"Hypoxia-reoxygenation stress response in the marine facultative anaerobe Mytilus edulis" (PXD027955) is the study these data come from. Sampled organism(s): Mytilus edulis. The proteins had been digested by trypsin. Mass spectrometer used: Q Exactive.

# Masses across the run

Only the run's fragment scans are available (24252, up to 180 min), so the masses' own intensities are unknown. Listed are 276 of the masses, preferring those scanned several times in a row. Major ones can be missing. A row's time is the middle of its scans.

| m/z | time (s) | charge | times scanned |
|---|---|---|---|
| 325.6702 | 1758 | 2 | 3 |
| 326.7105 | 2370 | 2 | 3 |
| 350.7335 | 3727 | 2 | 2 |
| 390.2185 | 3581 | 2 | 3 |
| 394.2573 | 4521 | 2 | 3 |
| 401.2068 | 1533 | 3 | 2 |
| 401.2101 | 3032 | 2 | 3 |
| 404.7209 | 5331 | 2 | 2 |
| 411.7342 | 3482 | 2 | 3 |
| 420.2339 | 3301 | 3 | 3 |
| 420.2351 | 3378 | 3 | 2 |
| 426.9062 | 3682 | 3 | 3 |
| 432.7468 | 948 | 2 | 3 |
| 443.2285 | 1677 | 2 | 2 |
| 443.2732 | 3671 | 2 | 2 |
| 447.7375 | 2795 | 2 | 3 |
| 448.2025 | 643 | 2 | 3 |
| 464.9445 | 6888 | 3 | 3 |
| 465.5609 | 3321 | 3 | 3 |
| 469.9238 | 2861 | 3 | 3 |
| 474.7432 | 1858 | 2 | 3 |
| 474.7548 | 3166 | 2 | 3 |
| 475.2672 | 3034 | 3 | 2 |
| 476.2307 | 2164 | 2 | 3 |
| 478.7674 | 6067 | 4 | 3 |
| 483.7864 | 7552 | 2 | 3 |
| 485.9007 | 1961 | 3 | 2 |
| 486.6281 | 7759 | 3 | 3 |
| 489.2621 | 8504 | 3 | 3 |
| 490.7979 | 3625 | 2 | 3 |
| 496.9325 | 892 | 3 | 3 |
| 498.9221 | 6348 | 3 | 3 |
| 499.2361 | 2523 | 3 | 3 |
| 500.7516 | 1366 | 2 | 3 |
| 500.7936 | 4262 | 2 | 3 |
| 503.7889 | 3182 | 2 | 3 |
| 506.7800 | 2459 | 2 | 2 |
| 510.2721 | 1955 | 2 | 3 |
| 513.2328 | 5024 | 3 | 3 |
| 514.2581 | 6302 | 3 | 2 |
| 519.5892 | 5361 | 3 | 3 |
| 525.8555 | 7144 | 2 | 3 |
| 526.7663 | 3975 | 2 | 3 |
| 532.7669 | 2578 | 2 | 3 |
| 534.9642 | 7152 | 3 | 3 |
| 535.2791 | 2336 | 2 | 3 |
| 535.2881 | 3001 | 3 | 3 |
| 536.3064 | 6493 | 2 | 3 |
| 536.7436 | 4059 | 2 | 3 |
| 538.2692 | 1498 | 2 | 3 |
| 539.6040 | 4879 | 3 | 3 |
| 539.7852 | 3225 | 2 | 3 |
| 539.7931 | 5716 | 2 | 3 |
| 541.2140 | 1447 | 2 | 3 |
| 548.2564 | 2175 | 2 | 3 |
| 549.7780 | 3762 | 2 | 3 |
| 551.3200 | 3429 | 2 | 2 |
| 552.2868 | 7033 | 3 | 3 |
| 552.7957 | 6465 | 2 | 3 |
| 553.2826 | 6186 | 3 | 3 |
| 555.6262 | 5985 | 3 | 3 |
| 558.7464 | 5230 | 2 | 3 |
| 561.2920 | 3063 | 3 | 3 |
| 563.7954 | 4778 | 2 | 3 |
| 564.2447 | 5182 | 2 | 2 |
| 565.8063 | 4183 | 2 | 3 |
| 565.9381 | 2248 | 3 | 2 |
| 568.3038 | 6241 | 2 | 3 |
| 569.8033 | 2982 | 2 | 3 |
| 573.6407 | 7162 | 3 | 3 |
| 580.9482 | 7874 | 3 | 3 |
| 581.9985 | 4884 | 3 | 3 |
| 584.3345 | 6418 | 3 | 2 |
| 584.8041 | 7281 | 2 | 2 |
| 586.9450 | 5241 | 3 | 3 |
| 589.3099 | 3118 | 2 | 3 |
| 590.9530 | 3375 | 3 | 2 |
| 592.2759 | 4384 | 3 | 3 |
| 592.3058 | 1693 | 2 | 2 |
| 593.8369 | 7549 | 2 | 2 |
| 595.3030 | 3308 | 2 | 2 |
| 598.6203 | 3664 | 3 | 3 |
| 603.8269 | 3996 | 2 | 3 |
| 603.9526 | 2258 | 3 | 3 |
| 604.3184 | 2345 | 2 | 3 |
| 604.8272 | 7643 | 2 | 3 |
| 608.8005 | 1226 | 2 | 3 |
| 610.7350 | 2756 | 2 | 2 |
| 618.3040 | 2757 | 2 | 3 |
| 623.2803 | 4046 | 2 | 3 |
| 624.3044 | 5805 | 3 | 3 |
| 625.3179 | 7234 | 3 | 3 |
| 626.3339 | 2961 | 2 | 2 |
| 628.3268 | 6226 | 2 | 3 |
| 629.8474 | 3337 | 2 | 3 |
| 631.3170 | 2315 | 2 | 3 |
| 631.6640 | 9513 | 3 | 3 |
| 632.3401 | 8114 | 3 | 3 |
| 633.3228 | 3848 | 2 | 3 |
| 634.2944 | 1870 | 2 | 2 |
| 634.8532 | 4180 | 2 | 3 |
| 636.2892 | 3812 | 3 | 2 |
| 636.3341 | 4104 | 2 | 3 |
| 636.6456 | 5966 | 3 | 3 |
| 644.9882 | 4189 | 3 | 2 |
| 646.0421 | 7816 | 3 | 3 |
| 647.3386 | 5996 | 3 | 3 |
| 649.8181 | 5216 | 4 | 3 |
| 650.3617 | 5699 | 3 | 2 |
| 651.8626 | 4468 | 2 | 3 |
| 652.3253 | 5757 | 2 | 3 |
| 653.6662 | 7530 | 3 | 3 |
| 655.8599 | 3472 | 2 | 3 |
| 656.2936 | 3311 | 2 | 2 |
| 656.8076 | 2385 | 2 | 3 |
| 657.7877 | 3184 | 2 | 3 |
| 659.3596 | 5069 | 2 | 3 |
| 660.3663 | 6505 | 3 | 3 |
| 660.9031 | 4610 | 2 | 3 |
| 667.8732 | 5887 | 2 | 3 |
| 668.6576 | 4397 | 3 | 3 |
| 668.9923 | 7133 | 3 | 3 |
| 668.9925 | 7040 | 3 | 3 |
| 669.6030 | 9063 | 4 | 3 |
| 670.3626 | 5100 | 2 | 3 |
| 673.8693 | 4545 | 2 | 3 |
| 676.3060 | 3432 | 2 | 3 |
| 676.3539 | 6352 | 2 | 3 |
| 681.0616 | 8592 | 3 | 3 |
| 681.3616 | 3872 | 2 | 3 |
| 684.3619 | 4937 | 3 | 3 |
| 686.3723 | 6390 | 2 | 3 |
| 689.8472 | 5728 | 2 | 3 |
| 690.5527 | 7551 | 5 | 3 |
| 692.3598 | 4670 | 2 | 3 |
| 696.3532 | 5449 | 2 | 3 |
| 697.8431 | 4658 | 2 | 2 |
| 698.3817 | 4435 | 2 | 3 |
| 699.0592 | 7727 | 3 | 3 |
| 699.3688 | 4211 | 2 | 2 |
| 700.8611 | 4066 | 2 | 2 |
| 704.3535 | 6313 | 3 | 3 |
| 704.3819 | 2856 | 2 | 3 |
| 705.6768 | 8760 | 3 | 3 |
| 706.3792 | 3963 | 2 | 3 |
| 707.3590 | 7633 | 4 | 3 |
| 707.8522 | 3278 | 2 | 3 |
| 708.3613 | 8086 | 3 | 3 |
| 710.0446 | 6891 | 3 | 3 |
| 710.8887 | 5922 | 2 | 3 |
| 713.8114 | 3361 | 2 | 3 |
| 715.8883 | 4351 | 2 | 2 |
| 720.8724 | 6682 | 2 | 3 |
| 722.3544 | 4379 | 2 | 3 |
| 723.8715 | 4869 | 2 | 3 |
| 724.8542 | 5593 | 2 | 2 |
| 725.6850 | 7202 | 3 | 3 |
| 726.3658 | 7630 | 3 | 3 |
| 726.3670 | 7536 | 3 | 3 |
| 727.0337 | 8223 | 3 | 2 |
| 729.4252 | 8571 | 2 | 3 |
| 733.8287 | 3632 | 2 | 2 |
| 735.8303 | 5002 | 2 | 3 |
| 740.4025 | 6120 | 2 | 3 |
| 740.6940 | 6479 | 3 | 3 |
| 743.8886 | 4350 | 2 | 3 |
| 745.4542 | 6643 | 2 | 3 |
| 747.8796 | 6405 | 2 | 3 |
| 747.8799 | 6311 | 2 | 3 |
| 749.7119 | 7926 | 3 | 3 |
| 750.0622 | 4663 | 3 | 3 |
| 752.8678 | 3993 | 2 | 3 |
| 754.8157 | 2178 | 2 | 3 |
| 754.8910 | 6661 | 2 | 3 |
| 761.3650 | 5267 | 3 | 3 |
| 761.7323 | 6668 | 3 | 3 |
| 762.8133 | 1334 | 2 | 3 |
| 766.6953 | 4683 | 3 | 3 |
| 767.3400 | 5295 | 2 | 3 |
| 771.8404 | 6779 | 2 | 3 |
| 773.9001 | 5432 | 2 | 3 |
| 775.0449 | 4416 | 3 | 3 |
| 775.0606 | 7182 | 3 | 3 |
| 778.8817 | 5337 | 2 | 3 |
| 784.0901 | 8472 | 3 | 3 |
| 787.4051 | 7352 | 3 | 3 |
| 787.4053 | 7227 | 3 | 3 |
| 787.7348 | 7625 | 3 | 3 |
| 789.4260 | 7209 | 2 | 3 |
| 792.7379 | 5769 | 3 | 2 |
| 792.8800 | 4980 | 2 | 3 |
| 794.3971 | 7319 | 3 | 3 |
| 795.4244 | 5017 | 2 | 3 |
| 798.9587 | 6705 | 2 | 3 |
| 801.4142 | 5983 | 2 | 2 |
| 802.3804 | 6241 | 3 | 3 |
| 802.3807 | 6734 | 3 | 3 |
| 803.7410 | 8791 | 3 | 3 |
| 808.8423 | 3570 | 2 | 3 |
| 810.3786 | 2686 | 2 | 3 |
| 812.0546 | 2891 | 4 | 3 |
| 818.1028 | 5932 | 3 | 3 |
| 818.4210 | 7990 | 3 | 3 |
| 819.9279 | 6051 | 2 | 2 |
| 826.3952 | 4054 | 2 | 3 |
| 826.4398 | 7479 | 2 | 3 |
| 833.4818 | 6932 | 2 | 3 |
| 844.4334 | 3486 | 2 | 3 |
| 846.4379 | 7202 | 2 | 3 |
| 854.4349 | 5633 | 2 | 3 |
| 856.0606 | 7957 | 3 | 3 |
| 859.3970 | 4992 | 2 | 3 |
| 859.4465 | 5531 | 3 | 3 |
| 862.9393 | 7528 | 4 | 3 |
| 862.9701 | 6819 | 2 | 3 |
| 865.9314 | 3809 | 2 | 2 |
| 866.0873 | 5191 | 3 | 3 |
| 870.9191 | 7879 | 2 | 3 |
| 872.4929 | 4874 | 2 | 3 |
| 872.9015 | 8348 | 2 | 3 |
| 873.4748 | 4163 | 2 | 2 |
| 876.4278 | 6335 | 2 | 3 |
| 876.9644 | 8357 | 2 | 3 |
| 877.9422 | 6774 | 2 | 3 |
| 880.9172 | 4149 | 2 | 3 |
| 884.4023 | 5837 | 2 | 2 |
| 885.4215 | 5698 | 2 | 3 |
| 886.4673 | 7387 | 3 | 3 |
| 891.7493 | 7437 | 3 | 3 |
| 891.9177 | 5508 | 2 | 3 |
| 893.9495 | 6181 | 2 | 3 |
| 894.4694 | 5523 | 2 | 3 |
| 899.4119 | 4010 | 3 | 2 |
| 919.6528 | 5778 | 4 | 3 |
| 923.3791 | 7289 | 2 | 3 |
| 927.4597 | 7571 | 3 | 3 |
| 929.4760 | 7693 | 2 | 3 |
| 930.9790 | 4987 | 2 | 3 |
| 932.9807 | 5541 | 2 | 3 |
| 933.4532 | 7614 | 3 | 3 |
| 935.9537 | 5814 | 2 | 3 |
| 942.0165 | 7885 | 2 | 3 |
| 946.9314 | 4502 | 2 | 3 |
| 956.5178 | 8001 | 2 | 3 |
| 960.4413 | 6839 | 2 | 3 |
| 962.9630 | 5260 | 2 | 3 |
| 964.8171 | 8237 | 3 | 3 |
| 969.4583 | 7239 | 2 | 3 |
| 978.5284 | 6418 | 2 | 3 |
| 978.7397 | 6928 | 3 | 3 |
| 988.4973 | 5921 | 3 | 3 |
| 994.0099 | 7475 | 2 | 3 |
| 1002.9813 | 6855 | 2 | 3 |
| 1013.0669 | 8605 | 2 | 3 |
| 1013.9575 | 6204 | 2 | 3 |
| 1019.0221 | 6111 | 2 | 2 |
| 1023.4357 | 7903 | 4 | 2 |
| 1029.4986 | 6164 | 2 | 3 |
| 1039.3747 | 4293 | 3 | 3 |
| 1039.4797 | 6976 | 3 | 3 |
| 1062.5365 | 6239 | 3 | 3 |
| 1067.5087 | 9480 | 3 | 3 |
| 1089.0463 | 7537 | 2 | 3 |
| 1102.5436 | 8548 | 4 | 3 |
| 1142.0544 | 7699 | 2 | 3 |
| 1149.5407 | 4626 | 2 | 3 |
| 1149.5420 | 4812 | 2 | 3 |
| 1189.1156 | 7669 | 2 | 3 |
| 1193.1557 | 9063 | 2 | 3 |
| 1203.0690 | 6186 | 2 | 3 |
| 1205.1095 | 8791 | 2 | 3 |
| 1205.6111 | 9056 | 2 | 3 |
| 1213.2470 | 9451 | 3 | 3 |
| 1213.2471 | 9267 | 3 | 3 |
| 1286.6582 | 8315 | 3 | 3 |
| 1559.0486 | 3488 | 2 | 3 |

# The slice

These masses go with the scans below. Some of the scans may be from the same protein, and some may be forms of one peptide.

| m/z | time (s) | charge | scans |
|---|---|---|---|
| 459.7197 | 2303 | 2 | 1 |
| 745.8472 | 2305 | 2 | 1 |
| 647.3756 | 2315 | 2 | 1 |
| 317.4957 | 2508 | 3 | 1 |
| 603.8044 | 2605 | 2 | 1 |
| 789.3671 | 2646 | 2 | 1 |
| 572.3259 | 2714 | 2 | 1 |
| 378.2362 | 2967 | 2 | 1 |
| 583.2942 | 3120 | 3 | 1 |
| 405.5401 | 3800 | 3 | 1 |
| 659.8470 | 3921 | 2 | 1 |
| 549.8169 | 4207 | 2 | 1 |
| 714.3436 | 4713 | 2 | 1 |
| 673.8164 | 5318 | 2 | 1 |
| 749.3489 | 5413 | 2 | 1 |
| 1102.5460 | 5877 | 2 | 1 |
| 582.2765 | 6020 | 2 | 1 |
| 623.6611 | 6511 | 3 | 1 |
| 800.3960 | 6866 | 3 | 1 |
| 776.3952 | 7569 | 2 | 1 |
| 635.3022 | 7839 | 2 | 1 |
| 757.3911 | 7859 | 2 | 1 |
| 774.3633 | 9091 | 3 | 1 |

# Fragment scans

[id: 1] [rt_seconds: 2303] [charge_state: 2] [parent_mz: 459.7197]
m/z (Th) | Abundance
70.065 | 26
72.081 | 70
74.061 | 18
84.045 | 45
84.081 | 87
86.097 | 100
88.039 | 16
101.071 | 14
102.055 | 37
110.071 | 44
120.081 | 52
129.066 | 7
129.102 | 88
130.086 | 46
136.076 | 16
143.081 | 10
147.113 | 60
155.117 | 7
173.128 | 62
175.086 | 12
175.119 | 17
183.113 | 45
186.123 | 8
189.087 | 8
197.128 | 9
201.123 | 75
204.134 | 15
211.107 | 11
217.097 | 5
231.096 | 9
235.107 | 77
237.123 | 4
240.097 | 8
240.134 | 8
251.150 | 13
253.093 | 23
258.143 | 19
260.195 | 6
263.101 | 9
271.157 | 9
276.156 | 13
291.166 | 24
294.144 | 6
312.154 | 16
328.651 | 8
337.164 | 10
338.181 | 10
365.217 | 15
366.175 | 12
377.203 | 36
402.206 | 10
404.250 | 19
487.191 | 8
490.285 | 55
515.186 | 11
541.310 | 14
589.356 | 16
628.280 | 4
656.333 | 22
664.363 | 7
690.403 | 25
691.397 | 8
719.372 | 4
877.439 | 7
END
Plausible peptides:
#1 DFDHLSGK [99%]
Source protein: LRRC16 (MEDL_34273, A0A8S3SGV3)
Fragment matches: 147.113 -> y1, 204.134 -> y2, 291.166 -> y3, 404.250 -> y4, 541.310 -> y5, 271.157 -> y5++, 656.333 -> y6, 402.206 -> y7++, 263.101 -> b2, 515.186 -> b4, 129.102 -> y1-H2O, 130.086 -> y1-NH3, 186.123 -> y2-H2O, 88.039 -> a1, 235.107 -> a2, 487.191 -> a4, 240.134 -> int LSG-H2O, 258.143 -> int LSG, 338.181 -> int HLS, 366.175 -> int DHL, 84.081 -> imm(K-NH3), 86.097 -> imm(L/I), 110.071 -> imm(H), 120.081 -> imm(F)

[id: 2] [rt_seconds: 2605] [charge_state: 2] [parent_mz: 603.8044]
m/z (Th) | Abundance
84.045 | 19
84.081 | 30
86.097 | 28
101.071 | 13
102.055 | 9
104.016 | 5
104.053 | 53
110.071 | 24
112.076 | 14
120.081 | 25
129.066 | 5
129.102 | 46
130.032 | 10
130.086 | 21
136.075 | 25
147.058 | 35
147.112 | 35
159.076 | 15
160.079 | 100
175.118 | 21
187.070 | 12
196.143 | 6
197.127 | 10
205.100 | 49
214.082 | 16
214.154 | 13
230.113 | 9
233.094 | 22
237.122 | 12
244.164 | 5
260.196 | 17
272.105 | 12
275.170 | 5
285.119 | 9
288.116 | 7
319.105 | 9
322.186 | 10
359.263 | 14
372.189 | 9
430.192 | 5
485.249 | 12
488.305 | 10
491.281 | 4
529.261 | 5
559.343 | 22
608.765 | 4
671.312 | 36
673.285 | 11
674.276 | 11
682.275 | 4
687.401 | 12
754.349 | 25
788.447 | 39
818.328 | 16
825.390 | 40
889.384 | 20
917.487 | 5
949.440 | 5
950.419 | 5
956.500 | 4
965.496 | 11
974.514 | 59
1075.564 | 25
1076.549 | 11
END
Plausible peptides:
#1 MTGETQAEVLK [99%]
Source protein: LRRC16 (MEDL_34273, A0A8S3SGV3)
Fragment matches: 147.112 -> y1, 260.196 -> y2, 359.263 -> y3, 488.305 -> y4, 559.343 -> y5, 687.401 -> y6, 788.447 -> y7, 917.487 -> y8, 974.514 -> y9, 1075.564 -> y10, 233.094 -> b2, 129.102 -> y1-H2O, 130.086 -> y1-NH3, 956.500 -> y9-H2O, 272.105 -> b3-H2O, 205.100 -> a2, 288.116 -> int TGE, 430.192 -> int ETQA, 84.045 -> imm(E-H2O), 84.081 -> imm(K-NH3), 86.097 -> imm(L/I), 101.071 -> imm(Q), 102.055 -> imm(E), 104.053 -> imm(M)

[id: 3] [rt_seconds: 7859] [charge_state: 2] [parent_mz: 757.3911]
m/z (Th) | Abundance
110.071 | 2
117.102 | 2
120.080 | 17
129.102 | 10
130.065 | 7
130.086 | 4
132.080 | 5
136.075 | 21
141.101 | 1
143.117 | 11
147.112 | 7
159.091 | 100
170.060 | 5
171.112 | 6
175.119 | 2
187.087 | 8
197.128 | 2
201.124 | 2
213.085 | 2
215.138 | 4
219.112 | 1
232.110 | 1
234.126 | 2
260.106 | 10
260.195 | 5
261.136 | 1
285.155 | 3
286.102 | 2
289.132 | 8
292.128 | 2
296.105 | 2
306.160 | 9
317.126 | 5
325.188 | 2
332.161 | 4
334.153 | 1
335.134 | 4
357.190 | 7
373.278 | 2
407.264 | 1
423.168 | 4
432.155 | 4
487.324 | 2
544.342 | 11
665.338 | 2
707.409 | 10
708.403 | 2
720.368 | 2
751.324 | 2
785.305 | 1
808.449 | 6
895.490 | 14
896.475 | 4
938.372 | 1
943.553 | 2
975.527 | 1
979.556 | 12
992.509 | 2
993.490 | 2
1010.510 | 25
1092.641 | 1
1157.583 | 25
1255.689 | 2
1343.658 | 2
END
Plausible peptides:
#1 GLWFDSTYGNLLK [99%]
Source protein: E3.1.3.5 (MEDL_37563, A0A8S3T186)
Fragment matches: 147.112 -> y1, 260.195 -> y2, 373.278 -> y3, 487.324 -> y4, 544.342 -> y5, 707.409 -> y6, 808.449 -> y7, 895.490 -> y8, 1010.510 -> y9, 1157.583 -> y10, 1343.658 -> y11, 171.112 -> b2, 357.190 -> b3, 129.102 -> y1-H2O, 130.086 -> y1-NH3, 992.509 -> y9-H2O, 993.490 -> y9-NH3, 720.368 -> y12-NH3++, 143.117 -> a2, 285.155 -> int GNL, 306.160 -> int WF-CO, 334.153 -> int WF, 335.134 -> int YGN, 120.080 -> imm(F), 136.075 -> imm(Y), 159.091 -> imm(W)

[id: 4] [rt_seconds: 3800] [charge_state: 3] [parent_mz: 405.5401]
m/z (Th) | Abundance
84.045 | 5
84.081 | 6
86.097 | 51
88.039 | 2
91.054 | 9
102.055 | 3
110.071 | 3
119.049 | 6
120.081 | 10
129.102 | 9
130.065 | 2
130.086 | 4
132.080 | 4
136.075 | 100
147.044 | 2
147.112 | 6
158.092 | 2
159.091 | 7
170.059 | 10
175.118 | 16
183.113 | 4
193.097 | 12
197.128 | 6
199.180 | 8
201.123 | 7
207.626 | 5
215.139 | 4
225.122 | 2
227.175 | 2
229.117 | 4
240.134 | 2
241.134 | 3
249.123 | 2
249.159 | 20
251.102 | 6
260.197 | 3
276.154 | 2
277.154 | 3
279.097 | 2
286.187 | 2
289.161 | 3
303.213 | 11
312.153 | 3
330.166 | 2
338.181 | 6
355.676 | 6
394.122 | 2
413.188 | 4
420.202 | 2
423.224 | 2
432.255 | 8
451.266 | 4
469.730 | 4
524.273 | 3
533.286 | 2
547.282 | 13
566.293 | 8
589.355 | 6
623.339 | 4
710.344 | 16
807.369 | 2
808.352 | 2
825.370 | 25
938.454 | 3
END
Plausible peptides:
#1 YLLDYDEKR [99%]
Source protein: E3.1.3.5 (MEDL_37563, A0A8S3T186)
Fragment matches: 175.118 -> y1, 303.213 -> y2, 432.255 -> y3, 547.282 -> y4, 710.344 -> y5, 355.676 -> y5++, 825.370 -> y6, 413.188 -> y6++, 938.454 -> y7, 469.730 -> y7++, 277.154 -> b2, 158.092 -> y1-NH3, 286.187 -> y2-NH3, 207.626 -> y3-H2O++, 249.159 -> a2, 199.180 -> int LL-CO, 201.123 -> int LD-CO, 227.175 -> int LL, 229.117 -> int LD, 251.102 -> int DY-CO, 279.097 -> int DY, 394.122 -> int DYD, 84.045 -> imm(E-H2O), 84.081 -> imm(K-NH3), 86.097 -> imm(L/I), 88.039 -> imm(D), 102.055 -> imm(E), 136.075 -> imm(Y)

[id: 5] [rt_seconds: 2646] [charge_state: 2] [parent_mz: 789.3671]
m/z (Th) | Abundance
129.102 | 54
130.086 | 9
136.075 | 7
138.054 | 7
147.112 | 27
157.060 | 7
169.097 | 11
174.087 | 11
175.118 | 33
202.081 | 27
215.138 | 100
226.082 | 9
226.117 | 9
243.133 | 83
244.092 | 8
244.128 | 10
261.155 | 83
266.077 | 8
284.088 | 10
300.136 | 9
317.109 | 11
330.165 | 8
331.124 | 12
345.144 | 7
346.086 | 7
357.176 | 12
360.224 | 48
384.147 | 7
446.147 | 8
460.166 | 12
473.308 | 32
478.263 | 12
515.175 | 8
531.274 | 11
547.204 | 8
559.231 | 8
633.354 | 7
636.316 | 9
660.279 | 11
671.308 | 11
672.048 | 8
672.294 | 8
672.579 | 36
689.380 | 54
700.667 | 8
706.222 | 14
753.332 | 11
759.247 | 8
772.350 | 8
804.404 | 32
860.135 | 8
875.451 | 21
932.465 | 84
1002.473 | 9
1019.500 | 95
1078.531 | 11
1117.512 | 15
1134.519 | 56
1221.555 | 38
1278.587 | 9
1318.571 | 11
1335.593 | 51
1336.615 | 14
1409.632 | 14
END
Plausible peptides:
#1 LENSDSGADSEIVNK [99%]
Source protein: DOCK9_10_11 (MEDL_69289, A0A8S3VSX7)
Fragment matches: 147.112 -> y1, 261.155 -> y2, 360.224 -> y3, 473.308 -> y4, 689.380 -> y6, 804.404 -> y7, 875.451 -> y8, 932.465 -> y9, 1019.500 -> y10, 1134.519 -> y11, 1221.555 -> y12, 1335.593 -> y13, 243.133 -> b2, 357.176 -> b3, 559.231 -> b5, 129.102 -> y1-H2O, 130.086 -> y1-NH3, 244.128 -> y2-NH3, 1002.473 -> y10-NH3, 1117.512 -> y11-NH3, 1318.571 -> y13-NH3, 215.138 -> a2, 174.087 -> int NS-CO, 202.081 -> int NS, 226.082 -> int EN-H2O, 244.092 -> int EN, 317.109 -> int NSD, 330.165 -> int SEI, 331.124 -> int ENS, 446.147 -> int ENSD

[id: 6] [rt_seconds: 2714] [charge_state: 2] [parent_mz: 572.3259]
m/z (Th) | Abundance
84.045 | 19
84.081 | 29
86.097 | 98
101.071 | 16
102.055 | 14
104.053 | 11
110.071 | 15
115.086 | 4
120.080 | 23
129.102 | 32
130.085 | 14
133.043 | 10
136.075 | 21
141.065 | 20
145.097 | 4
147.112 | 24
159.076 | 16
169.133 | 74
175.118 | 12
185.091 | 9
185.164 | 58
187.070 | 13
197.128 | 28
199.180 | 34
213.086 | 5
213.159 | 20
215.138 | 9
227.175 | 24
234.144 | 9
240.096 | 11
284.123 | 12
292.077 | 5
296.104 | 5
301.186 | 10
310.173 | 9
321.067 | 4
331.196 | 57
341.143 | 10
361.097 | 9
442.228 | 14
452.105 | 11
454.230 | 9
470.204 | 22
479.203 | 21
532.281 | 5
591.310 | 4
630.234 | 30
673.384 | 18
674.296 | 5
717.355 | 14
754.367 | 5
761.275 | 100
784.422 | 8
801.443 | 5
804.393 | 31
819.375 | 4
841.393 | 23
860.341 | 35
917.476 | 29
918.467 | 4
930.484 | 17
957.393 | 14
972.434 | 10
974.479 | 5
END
Plausible peptides:
#1 VLEQTLQPSK picked at isotope +1 [99%]
Source protein: LRRC16 (MEDL_34273, A0A8S3SGV3)
Fragment matches: 147.112 -> y1, 234.144 -> y2, 331.196 -> y3, 673.384 -> y6, 801.443 -> y7, 930.484 -> y8, 213.159 -> b2, 129.102 -> y1-H2O, 130.085 -> y1-NH3, 442.228 -> y4-NH3, 784.422 -> y7-NH3, 185.164 -> a2, 84.045 -> imm(E-H2O), 84.081 -> imm(K-NH3), 86.097 -> imm(L/I), 101.071 -> imm(Q), 102.055 -> imm(E)

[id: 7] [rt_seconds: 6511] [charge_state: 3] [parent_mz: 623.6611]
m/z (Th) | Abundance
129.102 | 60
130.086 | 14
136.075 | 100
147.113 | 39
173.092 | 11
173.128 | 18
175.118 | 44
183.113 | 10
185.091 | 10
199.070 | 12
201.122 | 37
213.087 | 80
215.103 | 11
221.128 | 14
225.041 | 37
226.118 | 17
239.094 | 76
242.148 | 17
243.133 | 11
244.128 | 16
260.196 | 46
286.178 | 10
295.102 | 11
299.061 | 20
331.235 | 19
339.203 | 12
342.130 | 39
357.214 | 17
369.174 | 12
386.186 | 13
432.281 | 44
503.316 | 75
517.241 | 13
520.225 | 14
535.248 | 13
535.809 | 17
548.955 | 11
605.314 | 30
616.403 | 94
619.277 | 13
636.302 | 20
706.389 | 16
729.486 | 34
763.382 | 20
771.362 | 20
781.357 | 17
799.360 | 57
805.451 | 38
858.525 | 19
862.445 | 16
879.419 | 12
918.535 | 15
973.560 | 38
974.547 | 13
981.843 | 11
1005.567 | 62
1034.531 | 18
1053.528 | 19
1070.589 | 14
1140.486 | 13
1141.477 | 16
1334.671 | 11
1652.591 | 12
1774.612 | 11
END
Plausible peptides:
#1 GSFKDTYPDELLATALK [99%]
Source protein: ACAA1 (MEDL_8492, A0A8S3Q8A2)
Fragment matches: 147.113 -> y1, 260.196 -> y2, 331.235 -> y3, 432.281 -> y4, 503.316 -> y5, 616.403 -> y6, 729.486 -> y7, 858.525 -> y8, 973.560 -> y9, 1070.589 -> y10, 535.809 -> y10++, 535.248 -> b5, 636.302 -> b6, 799.360 -> b7, 1140.486 -> b10, 129.102 -> y1-H2O, 130.086 -> y1-NH3, 517.241 -> b5-H2O, 619.277 -> b6-NH3, 781.357 -> b7-H2O, 771.362 -> a7, 173.092 -> int AT, 185.091 -> int PD-CO, 213.087 -> int PD, 243.133 -> int EL, 244.128 -> int KD, 342.130 -> int PDE, 357.214 -> int LATA, 136.075 -> imm(Y)

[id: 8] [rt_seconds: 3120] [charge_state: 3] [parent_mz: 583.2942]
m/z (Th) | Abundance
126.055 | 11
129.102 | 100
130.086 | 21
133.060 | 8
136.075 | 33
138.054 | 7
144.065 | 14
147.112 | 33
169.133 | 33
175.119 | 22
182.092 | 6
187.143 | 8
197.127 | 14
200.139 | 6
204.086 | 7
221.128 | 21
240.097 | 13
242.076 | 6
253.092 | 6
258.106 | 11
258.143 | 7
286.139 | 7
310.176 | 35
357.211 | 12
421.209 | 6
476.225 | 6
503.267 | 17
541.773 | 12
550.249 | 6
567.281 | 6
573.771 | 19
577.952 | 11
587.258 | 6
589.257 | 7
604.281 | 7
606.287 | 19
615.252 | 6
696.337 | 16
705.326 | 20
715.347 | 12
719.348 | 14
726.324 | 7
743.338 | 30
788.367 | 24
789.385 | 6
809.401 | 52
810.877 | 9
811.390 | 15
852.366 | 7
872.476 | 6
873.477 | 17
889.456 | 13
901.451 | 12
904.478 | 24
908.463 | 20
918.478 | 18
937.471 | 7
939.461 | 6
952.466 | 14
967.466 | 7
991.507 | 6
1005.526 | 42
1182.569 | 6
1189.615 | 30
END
Plausible peptides:
#1 KNTFDHPVLEQEYK [99%]
Source protein: Homeobox domain-containing protein (MEDL_15929, A0A8S3QWY8)
Fragment matches: 147.112 -> y1, 310.176 -> y2, 567.281 -> y4, 809.401 -> y6, 908.463 -> y7, 1005.526 -> y8, 503.267 -> y8++, 606.287 -> b5, 743.338 -> b6, 939.461 -> b8, 129.102 -> y1-H2O, 130.086 -> y1-NH3, 421.209 -> y3-H2O, 550.249 -> y4-NH3, 589.257 -> b5-NH3, 726.324 -> b6-NH3, 715.347 -> a6, 136.075 -> imm(Y)

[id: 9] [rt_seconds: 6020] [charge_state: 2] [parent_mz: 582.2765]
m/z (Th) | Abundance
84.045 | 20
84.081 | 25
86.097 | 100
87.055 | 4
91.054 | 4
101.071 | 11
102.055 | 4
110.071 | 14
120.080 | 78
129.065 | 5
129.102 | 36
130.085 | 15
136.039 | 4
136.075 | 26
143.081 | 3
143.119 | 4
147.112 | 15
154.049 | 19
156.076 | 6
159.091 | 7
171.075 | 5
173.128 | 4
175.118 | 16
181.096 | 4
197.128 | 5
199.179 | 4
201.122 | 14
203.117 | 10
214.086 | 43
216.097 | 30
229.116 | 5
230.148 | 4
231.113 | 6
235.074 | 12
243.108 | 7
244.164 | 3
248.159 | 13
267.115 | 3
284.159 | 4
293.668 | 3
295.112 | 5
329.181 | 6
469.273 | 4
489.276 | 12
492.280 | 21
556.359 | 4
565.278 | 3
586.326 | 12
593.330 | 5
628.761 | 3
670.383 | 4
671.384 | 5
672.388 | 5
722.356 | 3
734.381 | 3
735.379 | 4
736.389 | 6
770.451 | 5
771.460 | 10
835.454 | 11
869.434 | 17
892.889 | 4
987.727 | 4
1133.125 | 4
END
Plausible peptides:
#1 FM(+15.99)FETPFTK [80%]
Source protein: DOCK9_10_11 (MEDL_69289, A0A8S3VSX7), if the peptide is right
Fragment matches: 147.112 -> y1, 248.159 -> y2, 492.280 -> y4, 593.330 -> y5, 869.434 -> y7, 295.112 -> b2, 129.102 -> y1-H2O, 130.085 -> y1-NH3, 230.148 -> y2-H2O, 231.113 -> b2-CH4SO, 267.115 -> a2, 84.045 -> imm(E-H2O), 84.081 -> imm(K-NH3), 102.055 -> imm(E), 120.080 -> imm(F)

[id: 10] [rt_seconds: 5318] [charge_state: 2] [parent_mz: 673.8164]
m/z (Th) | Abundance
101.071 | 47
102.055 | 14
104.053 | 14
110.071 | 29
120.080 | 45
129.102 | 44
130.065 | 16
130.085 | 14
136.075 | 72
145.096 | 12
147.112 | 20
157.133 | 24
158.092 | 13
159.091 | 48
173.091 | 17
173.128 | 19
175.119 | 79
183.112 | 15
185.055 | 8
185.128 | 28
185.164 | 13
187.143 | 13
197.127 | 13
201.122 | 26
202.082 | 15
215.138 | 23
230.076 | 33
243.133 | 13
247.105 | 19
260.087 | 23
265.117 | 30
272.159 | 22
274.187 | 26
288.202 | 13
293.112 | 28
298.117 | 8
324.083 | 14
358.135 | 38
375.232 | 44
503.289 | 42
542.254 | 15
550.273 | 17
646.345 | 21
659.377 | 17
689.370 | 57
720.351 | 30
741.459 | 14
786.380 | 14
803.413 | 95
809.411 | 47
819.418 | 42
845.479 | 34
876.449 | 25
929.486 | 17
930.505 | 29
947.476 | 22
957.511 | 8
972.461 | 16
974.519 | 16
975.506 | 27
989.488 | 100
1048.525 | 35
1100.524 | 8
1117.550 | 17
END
Plausible peptides:
#1 NDQWNWQSIR [99%]
Source protein: non-specific serine/threonine protein kinase (MEDL_58966, A0A8S3UKW2)
Fragment matches: 175.119 -> y1, 288.202 -> y2, 375.232 -> y3, 503.289 -> y4, 689.370 -> y5, 803.413 -> y6, 989.488 -> y7, 1117.550 -> y8, 230.076 -> b2, 358.135 -> b3, 158.092 -> y1-NH3, 786.380 -> y6-NH3, 972.461 -> y7-NH3, 1100.524 -> y8-NH3, 550.273 -> y8-H2O++, 202.082 -> a2, 101.071 -> imm(Q), 159.091 -> imm(W)

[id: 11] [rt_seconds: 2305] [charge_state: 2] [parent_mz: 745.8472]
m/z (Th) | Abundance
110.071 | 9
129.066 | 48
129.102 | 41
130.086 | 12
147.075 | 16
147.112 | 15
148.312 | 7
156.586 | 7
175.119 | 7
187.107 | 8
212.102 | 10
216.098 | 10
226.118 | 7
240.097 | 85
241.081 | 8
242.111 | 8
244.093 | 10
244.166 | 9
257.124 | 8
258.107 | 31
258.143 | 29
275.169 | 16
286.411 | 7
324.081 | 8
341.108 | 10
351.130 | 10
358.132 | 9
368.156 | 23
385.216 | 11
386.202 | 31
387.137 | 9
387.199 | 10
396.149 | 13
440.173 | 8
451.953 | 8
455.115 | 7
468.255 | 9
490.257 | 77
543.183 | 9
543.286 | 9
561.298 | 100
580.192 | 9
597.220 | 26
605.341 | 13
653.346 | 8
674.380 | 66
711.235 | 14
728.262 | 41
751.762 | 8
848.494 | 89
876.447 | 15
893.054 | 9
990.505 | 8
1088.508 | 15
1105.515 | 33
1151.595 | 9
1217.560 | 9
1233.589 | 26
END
Plausible peptides:
#1 EQQDNMALASQQK [99%]
Source protein: ACAA1 (MEDL_8492, A0A8S3Q8A2)
Fragment matches: 147.112 -> y1, 275.169 -> y2, 490.257 -> y4, 561.298 -> y5, 674.380 -> y6, 876.447 -> y8, 990.505 -> y9, 1105.515 -> y10, 1233.589 -> y11, 258.107 -> b2, 129.102 -> y1-H2O, 130.086 -> y1-NH3, 258.143 -> y2-NH3, 385.216 -> y3-H2O, 386.202 -> y3-NH3, 543.286 -> y5-H2O, 1088.508 -> y10-NH3, 240.097 -> b2-H2O, 241.081 -> b2-NH3, 368.156 -> b3-H2O, 597.220 -> b5-H2O, 728.262 -> b6-H2O, 216.098 -> int SQ, 244.093 -> int QD, 257.124 -> int QQ, 358.132 -> int QDN

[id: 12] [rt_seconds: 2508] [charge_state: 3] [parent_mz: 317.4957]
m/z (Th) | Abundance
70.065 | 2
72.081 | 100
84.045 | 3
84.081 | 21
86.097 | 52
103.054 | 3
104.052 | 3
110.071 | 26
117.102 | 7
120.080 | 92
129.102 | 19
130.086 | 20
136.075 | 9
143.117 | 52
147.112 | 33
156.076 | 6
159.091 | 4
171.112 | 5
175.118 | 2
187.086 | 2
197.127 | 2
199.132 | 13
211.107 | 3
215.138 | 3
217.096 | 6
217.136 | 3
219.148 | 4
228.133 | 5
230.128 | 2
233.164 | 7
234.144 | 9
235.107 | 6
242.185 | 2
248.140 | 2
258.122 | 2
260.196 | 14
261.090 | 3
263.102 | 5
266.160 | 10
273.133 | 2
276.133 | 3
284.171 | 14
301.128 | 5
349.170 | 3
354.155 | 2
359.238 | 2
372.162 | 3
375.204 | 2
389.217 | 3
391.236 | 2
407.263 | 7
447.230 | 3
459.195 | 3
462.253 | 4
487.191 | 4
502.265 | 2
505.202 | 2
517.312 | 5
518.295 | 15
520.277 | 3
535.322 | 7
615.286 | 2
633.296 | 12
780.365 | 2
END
Plausible peptides:
#1 AVFDAYHK [99%]
Source protein: Annexin (MEDL_5833, A0A8S3Q2H6)
Fragment matches: 147.112 -> y1, 284.171 -> y2, 447.230 -> y3, 633.296 -> y5, 780.365 -> y6, 171.112 -> b2, 129.102 -> y1-H2O, 130.086 -> y1-NH3, 266.160 -> y2-H2O, 615.286 -> y5-H2O, 143.117 -> a2, 235.107 -> int AY, 263.102 -> int FD, 273.133 -> int YH-CO, 301.128 -> int YH, 372.162 -> int AYH, 487.191 -> int DAYH, 72.081 -> imm(V), 84.081 -> imm(K-NH3), 110.071 -> imm(H), 120.080 -> imm(F), 136.075 -> imm(Y)

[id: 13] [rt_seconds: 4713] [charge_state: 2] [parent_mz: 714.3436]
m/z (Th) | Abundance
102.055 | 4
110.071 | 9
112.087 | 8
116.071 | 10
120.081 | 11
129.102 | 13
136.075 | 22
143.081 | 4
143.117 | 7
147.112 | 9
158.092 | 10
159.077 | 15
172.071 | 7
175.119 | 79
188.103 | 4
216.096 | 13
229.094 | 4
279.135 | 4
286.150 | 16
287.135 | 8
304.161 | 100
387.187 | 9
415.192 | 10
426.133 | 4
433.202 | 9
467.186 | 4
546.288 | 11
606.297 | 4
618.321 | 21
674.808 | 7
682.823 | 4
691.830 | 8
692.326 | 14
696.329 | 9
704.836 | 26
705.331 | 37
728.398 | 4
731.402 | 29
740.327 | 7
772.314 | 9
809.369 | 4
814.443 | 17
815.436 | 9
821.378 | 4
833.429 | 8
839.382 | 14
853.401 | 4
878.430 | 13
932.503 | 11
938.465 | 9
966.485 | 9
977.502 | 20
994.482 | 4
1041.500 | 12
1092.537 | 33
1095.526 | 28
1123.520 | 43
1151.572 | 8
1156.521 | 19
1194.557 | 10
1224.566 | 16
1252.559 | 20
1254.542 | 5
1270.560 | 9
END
Plausible peptides:
#1 TGIDYM(+15.99)INSIER [99%]
Source protein: GIF (MEDL_28528, A0A8S3S0R7)
Fragment matches: 175.119 -> y1, 304.161 -> y2, 618.321 -> y5, 731.402 -> y6, 878.430 -> y7, 1041.500 -> y8, 1156.521 -> y9, 159.077 -> b2, 387.187 -> b4, 158.092 -> y1-NH3, 286.150 -> y2-H2O, 287.135 -> y2-NH3, 814.443 -> y7-CH4SO, 977.502 -> y8-CH4SO, 705.331 -> prec-H2O++, 426.133 -> int DYM(+15.99), 102.055 -> imm(E), 112.087 -> imm(R-NH3), 136.075 -> imm(Y)

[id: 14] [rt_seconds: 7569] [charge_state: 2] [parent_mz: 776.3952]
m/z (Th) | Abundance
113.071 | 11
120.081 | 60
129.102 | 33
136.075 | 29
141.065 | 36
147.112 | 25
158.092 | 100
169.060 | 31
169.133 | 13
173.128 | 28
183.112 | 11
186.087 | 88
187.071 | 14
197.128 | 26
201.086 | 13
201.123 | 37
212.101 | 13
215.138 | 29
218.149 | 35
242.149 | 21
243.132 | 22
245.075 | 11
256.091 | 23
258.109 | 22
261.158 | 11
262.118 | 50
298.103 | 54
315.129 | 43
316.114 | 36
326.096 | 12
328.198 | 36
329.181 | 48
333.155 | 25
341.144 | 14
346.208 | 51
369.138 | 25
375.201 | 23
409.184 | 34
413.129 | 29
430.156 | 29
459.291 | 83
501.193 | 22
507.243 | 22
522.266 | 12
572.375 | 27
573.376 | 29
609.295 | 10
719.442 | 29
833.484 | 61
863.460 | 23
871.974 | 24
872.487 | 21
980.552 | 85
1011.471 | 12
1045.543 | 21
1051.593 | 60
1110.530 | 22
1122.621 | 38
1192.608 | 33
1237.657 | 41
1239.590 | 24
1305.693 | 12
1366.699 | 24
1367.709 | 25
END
Plausible peptides:
#1 NAEDAAFNFILQAK [99%]
Source protein: GIF (MEDL_28528, A0A8S3S0R7)
Fragment matches: 147.112 -> y1, 218.149 -> y2, 346.208 -> y3, 459.291 -> y4, 572.375 -> y5, 719.442 -> y6, 833.484 -> y7, 980.552 -> y8, 1051.593 -> y9, 1122.621 -> y10, 1237.657 -> y11, 1366.699 -> y12, 186.087 -> b2, 315.129 -> b3, 430.156 -> b4, 501.193 -> b5, 129.102 -> y1-H2O, 201.123 -> y2-NH3, 328.198 -> y3-H2O, 329.181 -> y3-NH3, 169.060 -> b2-NH3, 298.103 -> b3-NH3, 413.129 -> b4-NH3, 158.092 -> a2, 187.071 -> int DA, 201.086 -> int AE, 242.149 -> int LQ, 245.075 -> int ED, 258.109 -> int DAA, 261.158 -> int FI, 262.118 -> int FN, 316.114 -> int AED, 333.155 -> int AFN, 375.201 -> int NFI, 409.184 -> int FNF, 522.266 -> int FNFI, 120.081 -> imm(F), 1367.709 -> y12 M+1

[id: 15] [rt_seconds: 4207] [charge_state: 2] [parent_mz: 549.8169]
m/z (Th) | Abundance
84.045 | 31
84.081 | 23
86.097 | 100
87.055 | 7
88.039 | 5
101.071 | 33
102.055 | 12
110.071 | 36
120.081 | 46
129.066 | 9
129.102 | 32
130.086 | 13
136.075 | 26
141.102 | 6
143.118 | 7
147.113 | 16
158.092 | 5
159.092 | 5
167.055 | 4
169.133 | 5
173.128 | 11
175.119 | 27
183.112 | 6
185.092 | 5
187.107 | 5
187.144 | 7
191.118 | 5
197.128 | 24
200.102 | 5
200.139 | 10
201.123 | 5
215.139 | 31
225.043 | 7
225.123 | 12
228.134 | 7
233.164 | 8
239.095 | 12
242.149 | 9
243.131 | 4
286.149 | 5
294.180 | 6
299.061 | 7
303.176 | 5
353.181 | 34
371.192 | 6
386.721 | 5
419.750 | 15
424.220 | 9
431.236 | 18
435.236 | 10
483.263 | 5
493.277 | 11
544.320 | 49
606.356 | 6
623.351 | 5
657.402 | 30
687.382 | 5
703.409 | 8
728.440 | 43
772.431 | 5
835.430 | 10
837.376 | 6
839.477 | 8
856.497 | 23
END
Plausible peptides:
#1 ELQAILQQR [99%]
Source protein: SAM domain-containing protein (MEDL_2307, A0A8S3PUS3)
Fragment matches: 175.119 -> y1, 303.176 -> y2, 431.236 -> y3, 544.320 -> y4, 657.402 -> y5, 728.440 -> y6, 856.497 -> y7, 243.131 -> b2, 371.192 -> b3, 158.092 -> y1-NH3, 286.149 -> y2-NH3, 839.477 -> y7-NH3, 225.123 -> b2-H2O, 353.181 -> b3-H2O, 424.220 -> b4-H2O, 102.055 -> a1, 215.139 -> a2, 200.102 -> int QA, 242.149 -> int LQ, 84.045 -> imm(E-H2O), 86.097 -> imm(L/I), 101.071 -> imm(Q)

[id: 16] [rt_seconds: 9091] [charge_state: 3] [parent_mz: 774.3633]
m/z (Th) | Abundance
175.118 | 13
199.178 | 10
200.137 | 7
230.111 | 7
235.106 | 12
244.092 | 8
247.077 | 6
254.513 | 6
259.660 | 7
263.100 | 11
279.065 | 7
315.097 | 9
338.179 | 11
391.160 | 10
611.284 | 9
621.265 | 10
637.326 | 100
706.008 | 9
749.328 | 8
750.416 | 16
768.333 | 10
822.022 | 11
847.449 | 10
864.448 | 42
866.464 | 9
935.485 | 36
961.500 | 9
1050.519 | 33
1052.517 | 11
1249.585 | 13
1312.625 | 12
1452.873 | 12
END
Plausible peptides:
#1 QDFFTQLEDFDANIGEIYR [99%]
Source protein: E3.1.3.5 (MEDL_37563, A0A8S3T186)
Fragment matches: 175.118 -> y1, 338.179 -> y2, 637.326 -> y5, 750.416 -> y6, 864.448 -> y7, 935.485 -> y8, 1050.519 -> y9, 1312.625 -> y11, 244.092 -> b2, 391.160 -> b3, 621.265 -> b5-H2O, 749.328 -> b6-H2O, 230.111 -> int TQ, 235.106 -> int DF-CO, 263.100 -> int DF

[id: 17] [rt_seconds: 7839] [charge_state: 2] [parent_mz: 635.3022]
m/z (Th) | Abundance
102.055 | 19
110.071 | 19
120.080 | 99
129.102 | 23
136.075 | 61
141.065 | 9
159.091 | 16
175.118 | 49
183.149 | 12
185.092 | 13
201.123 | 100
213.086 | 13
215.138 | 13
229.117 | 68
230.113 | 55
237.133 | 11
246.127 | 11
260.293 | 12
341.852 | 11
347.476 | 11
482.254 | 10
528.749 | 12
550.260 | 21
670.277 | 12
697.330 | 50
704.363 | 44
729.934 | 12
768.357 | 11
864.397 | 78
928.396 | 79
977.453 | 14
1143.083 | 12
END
Plausible peptides:
#1 DLIC(+57.02)AFLM(+15.99)DR [99%]
Source protein: non-specific serine/threonine protein kinase (MEDL_58966, A0A8S3UKW2)
Fragment matches: 175.118 -> y1, 550.260 -> y4, 697.330 -> y5, 768.357 -> y6, 928.396 -> y7, 229.117 -> b2, 864.397 -> y7-CH4SO, 201.123 -> a2, 120.080 -> imm(F)

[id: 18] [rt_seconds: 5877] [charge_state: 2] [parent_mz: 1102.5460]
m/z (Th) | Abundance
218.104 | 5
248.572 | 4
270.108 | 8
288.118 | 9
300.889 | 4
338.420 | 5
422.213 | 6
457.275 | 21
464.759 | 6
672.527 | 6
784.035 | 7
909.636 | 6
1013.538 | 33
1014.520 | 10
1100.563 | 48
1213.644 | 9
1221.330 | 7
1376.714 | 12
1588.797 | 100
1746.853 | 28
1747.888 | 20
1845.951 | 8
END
Plausible peptides:
#1 ADTAVGTPDYISPEVLQSQGR [90%]
Source protein: non-specific serine/threonine protein kinase (MEDL_58966, A0A8S3UKW2)
Fragment matches: 1013.538 -> y9, 1100.563 -> y10, 1213.644 -> y11, 1376.714 -> y12, 1588.797 -> y14, 1746.853 -> y16, 1845.951 -> y17, 288.118 -> b3, 270.108 -> b3-H2O

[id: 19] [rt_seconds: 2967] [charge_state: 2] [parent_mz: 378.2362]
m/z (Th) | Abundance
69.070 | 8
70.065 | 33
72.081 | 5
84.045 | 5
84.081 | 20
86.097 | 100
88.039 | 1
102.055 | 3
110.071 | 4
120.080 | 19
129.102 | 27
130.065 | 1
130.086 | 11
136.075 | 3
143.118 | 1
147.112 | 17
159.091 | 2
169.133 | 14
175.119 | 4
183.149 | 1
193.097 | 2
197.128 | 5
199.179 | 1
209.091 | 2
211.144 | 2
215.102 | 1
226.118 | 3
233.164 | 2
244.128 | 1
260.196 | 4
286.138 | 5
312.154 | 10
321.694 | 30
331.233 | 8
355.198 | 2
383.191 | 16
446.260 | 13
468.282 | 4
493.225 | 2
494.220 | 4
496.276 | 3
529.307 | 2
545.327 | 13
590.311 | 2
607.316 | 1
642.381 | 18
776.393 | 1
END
Plausible peptides:
#1 IPVDALK [99%]
Source protein: LRRC16 (MEDL_34273, A0A8S3SGV3)
Fragment matches: 147.112 -> y1, 260.196 -> y2, 331.233 -> y3, 446.260 -> y4, 545.327 -> y5, 642.381 -> y6, 321.694 -> y6++, 211.144 -> b2, 496.276 -> b5, 129.102 -> y1-H2O, 130.086 -> y1-NH3, 183.149 -> a2, 468.282 -> a5, 169.133 -> int PV-CO, 197.128 -> int PV, 215.102 -> int VD, 286.138 -> int VDA, 312.154 -> int PVD, 383.191 -> int PVDA, 70.065 -> imm(P), 72.081 -> imm(V), 84.081 -> imm(K-NH3), 86.097 -> imm(L/I), 88.039 -> imm(D)

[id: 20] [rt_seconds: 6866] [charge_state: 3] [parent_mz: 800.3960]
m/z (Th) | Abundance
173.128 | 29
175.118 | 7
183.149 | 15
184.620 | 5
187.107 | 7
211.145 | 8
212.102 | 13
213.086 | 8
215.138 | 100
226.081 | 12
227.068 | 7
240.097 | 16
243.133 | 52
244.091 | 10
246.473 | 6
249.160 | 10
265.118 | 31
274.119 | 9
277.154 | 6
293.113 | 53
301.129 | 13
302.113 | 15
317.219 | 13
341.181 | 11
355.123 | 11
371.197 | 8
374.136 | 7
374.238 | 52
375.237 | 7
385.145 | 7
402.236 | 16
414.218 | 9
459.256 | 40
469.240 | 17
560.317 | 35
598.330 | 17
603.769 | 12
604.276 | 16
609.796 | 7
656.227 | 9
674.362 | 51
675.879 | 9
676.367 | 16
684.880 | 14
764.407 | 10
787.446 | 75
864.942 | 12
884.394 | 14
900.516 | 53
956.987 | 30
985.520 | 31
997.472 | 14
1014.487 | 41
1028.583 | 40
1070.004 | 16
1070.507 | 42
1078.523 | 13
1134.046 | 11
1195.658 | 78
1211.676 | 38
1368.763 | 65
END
Plausible peptides:
#1 LEQDWDENPDKQILNWGGIK picked at isotope +1 [99%]
Source protein: TLDc domain-containing protein (MEDL_43653, A0A8S3TBC5)
Fragment matches: 317.219 -> y3, 374.238 -> y4, 560.317 -> y5, 674.362 -> y6, 787.446 -> y7, 900.516 -> y8, 1028.583 -> y9, 1368.763 -> y12, 684.880 -> y12++, 956.987 -> y16++, 1014.487 -> y17++, 1078.523 -> y18++, 243.133 -> b2, 371.197 -> b3, 1070.004 -> b18++, 675.879 -> y12-H2O++, 676.367 -> y12-NH3++, 1134.046 -> y19-H2O++, 215.138 -> a2, 212.102 -> int NP, 213.086 -> int PD, 244.091 -> int QD, 274.119 -> int DW-CO, 301.129 -> int NW, 302.113 -> int DW, 341.181 -> int PDK, 469.240 -> int PDKQ, 1070.507 -> b18++ M+1

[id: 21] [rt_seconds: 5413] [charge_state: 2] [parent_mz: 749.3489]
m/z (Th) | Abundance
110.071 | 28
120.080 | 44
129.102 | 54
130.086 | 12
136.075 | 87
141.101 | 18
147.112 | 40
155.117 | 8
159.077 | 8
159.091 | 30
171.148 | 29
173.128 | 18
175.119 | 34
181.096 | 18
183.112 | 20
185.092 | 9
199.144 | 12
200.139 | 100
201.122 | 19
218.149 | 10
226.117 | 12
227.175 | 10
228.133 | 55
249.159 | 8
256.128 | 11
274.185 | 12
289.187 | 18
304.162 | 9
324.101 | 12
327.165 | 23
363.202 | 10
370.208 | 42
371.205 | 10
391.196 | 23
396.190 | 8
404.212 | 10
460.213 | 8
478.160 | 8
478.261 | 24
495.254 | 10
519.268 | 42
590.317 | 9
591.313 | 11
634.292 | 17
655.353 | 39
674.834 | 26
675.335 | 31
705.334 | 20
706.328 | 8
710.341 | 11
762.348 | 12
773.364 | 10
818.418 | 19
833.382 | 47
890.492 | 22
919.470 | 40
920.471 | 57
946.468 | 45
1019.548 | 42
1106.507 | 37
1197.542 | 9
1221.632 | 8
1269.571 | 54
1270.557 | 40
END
Plausible peptides:
#1 NIYC(+57.02)IAQDTGWR picked at isotope +1 [99%]
Source protein: TLDc domain-containing protein (MEDL_43653, A0A8S3TBC5)
Fragment matches: 175.119 -> y1, 519.268 -> y4, 634.292 -> y5, 762.348 -> y6, 833.382 -> y7, 946.468 -> y8, 1106.507 -> y9, 1269.571 -> y10, 228.133 -> b2, 391.196 -> b3, 200.139 -> a2, 363.202 -> a3, 136.075 -> imm(Y), 159.091 -> imm(W)

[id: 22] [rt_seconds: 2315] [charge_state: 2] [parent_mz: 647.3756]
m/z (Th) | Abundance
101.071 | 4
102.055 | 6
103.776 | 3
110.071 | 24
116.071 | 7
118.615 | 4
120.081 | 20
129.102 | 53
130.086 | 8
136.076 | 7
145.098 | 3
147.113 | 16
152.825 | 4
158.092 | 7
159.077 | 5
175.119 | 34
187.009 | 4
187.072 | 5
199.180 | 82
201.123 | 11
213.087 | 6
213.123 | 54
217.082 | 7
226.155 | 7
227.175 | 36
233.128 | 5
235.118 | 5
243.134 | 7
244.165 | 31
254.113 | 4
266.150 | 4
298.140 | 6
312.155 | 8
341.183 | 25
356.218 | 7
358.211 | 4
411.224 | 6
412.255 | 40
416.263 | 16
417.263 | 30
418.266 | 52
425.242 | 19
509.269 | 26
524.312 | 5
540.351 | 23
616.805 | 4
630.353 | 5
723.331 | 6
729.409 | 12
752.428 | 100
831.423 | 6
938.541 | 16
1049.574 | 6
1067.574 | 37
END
Plausible peptides:
#1 IIESVPDKPAPK [99%]
Source protein: LRRC16 (MEDL_34273, A0A8S3SGV3)
Fragment matches: 147.113 -> y1, 244.165 -> y2, 412.255 -> y4, 540.351 -> y5, 752.428 -> y7, 1067.574 -> y10, 227.175 -> b2, 356.218 -> b3, 129.102 -> y1-H2O, 130.086 -> y1-NH3, 226.155 -> y2-H2O, 425.242 -> b4-H2O, 524.312 -> b5-H2O, 199.180 -> a2, 213.087 -> int PD, 217.082 -> int ES, 243.134 -> int IE, 266.150 -> int PAP, 312.155 -> int VPD, 341.183 -> int PDK, 509.269 -> int PDKPA, 102.055 -> imm(E)

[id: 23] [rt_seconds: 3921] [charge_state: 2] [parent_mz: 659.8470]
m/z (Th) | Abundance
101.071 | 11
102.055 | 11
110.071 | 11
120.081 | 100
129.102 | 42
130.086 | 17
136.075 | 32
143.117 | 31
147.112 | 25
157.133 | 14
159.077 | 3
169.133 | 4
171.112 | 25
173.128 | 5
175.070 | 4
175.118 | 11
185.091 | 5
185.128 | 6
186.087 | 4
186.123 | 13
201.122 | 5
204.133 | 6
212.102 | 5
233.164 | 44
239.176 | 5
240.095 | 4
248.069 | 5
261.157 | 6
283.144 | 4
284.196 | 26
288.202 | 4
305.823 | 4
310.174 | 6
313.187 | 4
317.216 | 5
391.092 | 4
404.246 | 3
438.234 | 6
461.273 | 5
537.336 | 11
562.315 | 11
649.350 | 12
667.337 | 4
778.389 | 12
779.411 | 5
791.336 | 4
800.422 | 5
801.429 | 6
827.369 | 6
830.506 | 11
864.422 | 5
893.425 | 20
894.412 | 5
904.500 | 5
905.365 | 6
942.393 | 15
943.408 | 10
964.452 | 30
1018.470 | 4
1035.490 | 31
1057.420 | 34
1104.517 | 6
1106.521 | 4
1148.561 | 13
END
Plausible peptides:
#1 GILAADESTGSIGK [99%]
Source protein: Fructose-bisphosphate aldolase (MEDL_41564, A0A8S3T4S1)
Fragment matches: 147.112 -> y1, 204.133 -> y2, 317.216 -> y3, 404.246 -> y4, 461.273 -> y5, 562.315 -> y6, 649.350 -> y7, 778.389 -> y8, 893.425 -> y9, 964.452 -> y10, 1035.490 -> y11, 1148.561 -> y12, 171.112 -> b2, 284.196 -> b3, 129.102 -> y1-H2O, 130.086 -> y1-NH3, 186.123 -> y2-H2O, 1018.470 -> y11-NH3, 143.117 -> a2, 102.055 -> imm(E)

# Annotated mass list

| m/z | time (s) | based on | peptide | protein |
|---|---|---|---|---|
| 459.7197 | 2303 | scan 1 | DFDHLSGK | LRRC16 (A0A8S3SGV3) |
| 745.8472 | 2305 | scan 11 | EQQDNMALASQQK | ACAA1 (A0A8S3Q8A2) |
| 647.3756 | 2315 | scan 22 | IIESVPDKPAPK | LRRC16 (A0A8S3SGV3) |
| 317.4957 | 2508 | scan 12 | AVFDAYHK | Annexin (A0A8S3Q2H6) |
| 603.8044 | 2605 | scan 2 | MTGETQAEVLK | LRRC16 (A0A8S3SGV3) |
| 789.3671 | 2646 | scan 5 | LENSDSGADSEIVNK | DOCK9_10_11 (A0A8S3VSX7) |
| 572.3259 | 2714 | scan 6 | VLEQTLQPSK picked at isotope +1 | LRRC16 (A0A8S3SGV3) |
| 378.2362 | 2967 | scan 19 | IPVDALK | LRRC16 (A0A8S3SGV3) |
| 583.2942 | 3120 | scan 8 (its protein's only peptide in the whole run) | KNTFDHPVLEQEYK | Homeobox domain-containing protein (A0A8S3QWY8) (rests on one peptide) |
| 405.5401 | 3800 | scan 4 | YLLDYDEKR | E3.1.3.5 (A0A8S3T186) |
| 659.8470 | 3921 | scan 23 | GILAADESTGSIGK | Fructose-bisphosphate aldolase (A0A8S3T4S1) |
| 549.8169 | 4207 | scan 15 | ELQAILQQR | SAM domain-containing protein (A0A8S3PUS3) |
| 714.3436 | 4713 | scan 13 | TGIDYM(+15.99)INSIER | GIF (A0A8S3S0R7) |
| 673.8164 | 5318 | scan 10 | NDQWNWQSIR | non-specific serine/threonine protein kinase (A0A8S3UKW2) |
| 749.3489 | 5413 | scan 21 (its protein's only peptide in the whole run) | NIYC(+57.02)IAQDTGWR picked at isotope +1 | TLDc domain-containing protein (A0A8S3TBC5) (rests on one peptide) |
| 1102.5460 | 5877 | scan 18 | ADTAVGTPDYISPEVLQSQGR | non-specific serine/threonine protein kinase (A0A8S3UKW2) |
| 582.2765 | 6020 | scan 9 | FM(+15.99)FETPFTK (uncertain) | DOCK9_10_11 (A0A8S3VSX7), if the peptide is right |
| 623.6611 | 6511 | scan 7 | GSFKDTYPDELLATALK | ACAA1 (A0A8S3Q8A2) |
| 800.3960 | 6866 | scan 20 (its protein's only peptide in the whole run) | LEQDWDENPDKQILNWGGIK picked at isotope +1 | TLDc domain-containing protein (A0A8S3TBC5) (rests on one peptide) |
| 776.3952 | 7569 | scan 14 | NAEDAAFNFILQAK | GIF (A0A8S3S0R7) |
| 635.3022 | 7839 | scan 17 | DLIC(+57.02)AFLM(+15.99)DR | non-specific serine/threonine protein kinase (A0A8S3UKW2) |
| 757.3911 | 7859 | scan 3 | GLWFDSTYGNLLK | E3.1.3.5 (A0A8S3T186) |
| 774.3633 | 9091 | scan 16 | QDFFTQLEDFDANIGEIYR | E3.1.3.5 (A0A8S3T186) |

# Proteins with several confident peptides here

- Scans 1, 2, 6, 19 and 22: 5 peptides of LRRC16 (MEDL_34273, A0A8S3SGV3). These scans cover residues 140-147, 172-182, 378-384, 858-869 and 1259-1268 of its 1363 residues.
- Scans 3, 4 and 16: 3 peptides of E3.1.3.5 (MEDL_37563, A0A8S3T186). These scans cover residues 75-87, 241-249 and 358-376 of its 513 residues.
- Scans 7 and 11: 2 peptides of ACAA1 (MEDL_8492, A0A8S3Q8A2). These scans cover residues 53-69 and 196-208 of its 422 residues.
- Scans 10, 17 and 18: 3 peptides of non-specific serine/threonine protein kinase (MEDL_58966, A0A8S3UKW2). These scans cover residues 205-225, 285-294 and 314-323 of its 1312 residues.
- Scans 13 and 14: 2 peptides of GIF (MEDL_28528, A0A8S3S0R7). These scans cover residues 222-235 and 268-279 of its 427 residues.
- Scans 20 and 21: 2 peptides of TLDc domain-containing protein (MEDL_43653, A0A8S3TBC5). These scans cover residues 327-338 and 448-467 of its 478 residues.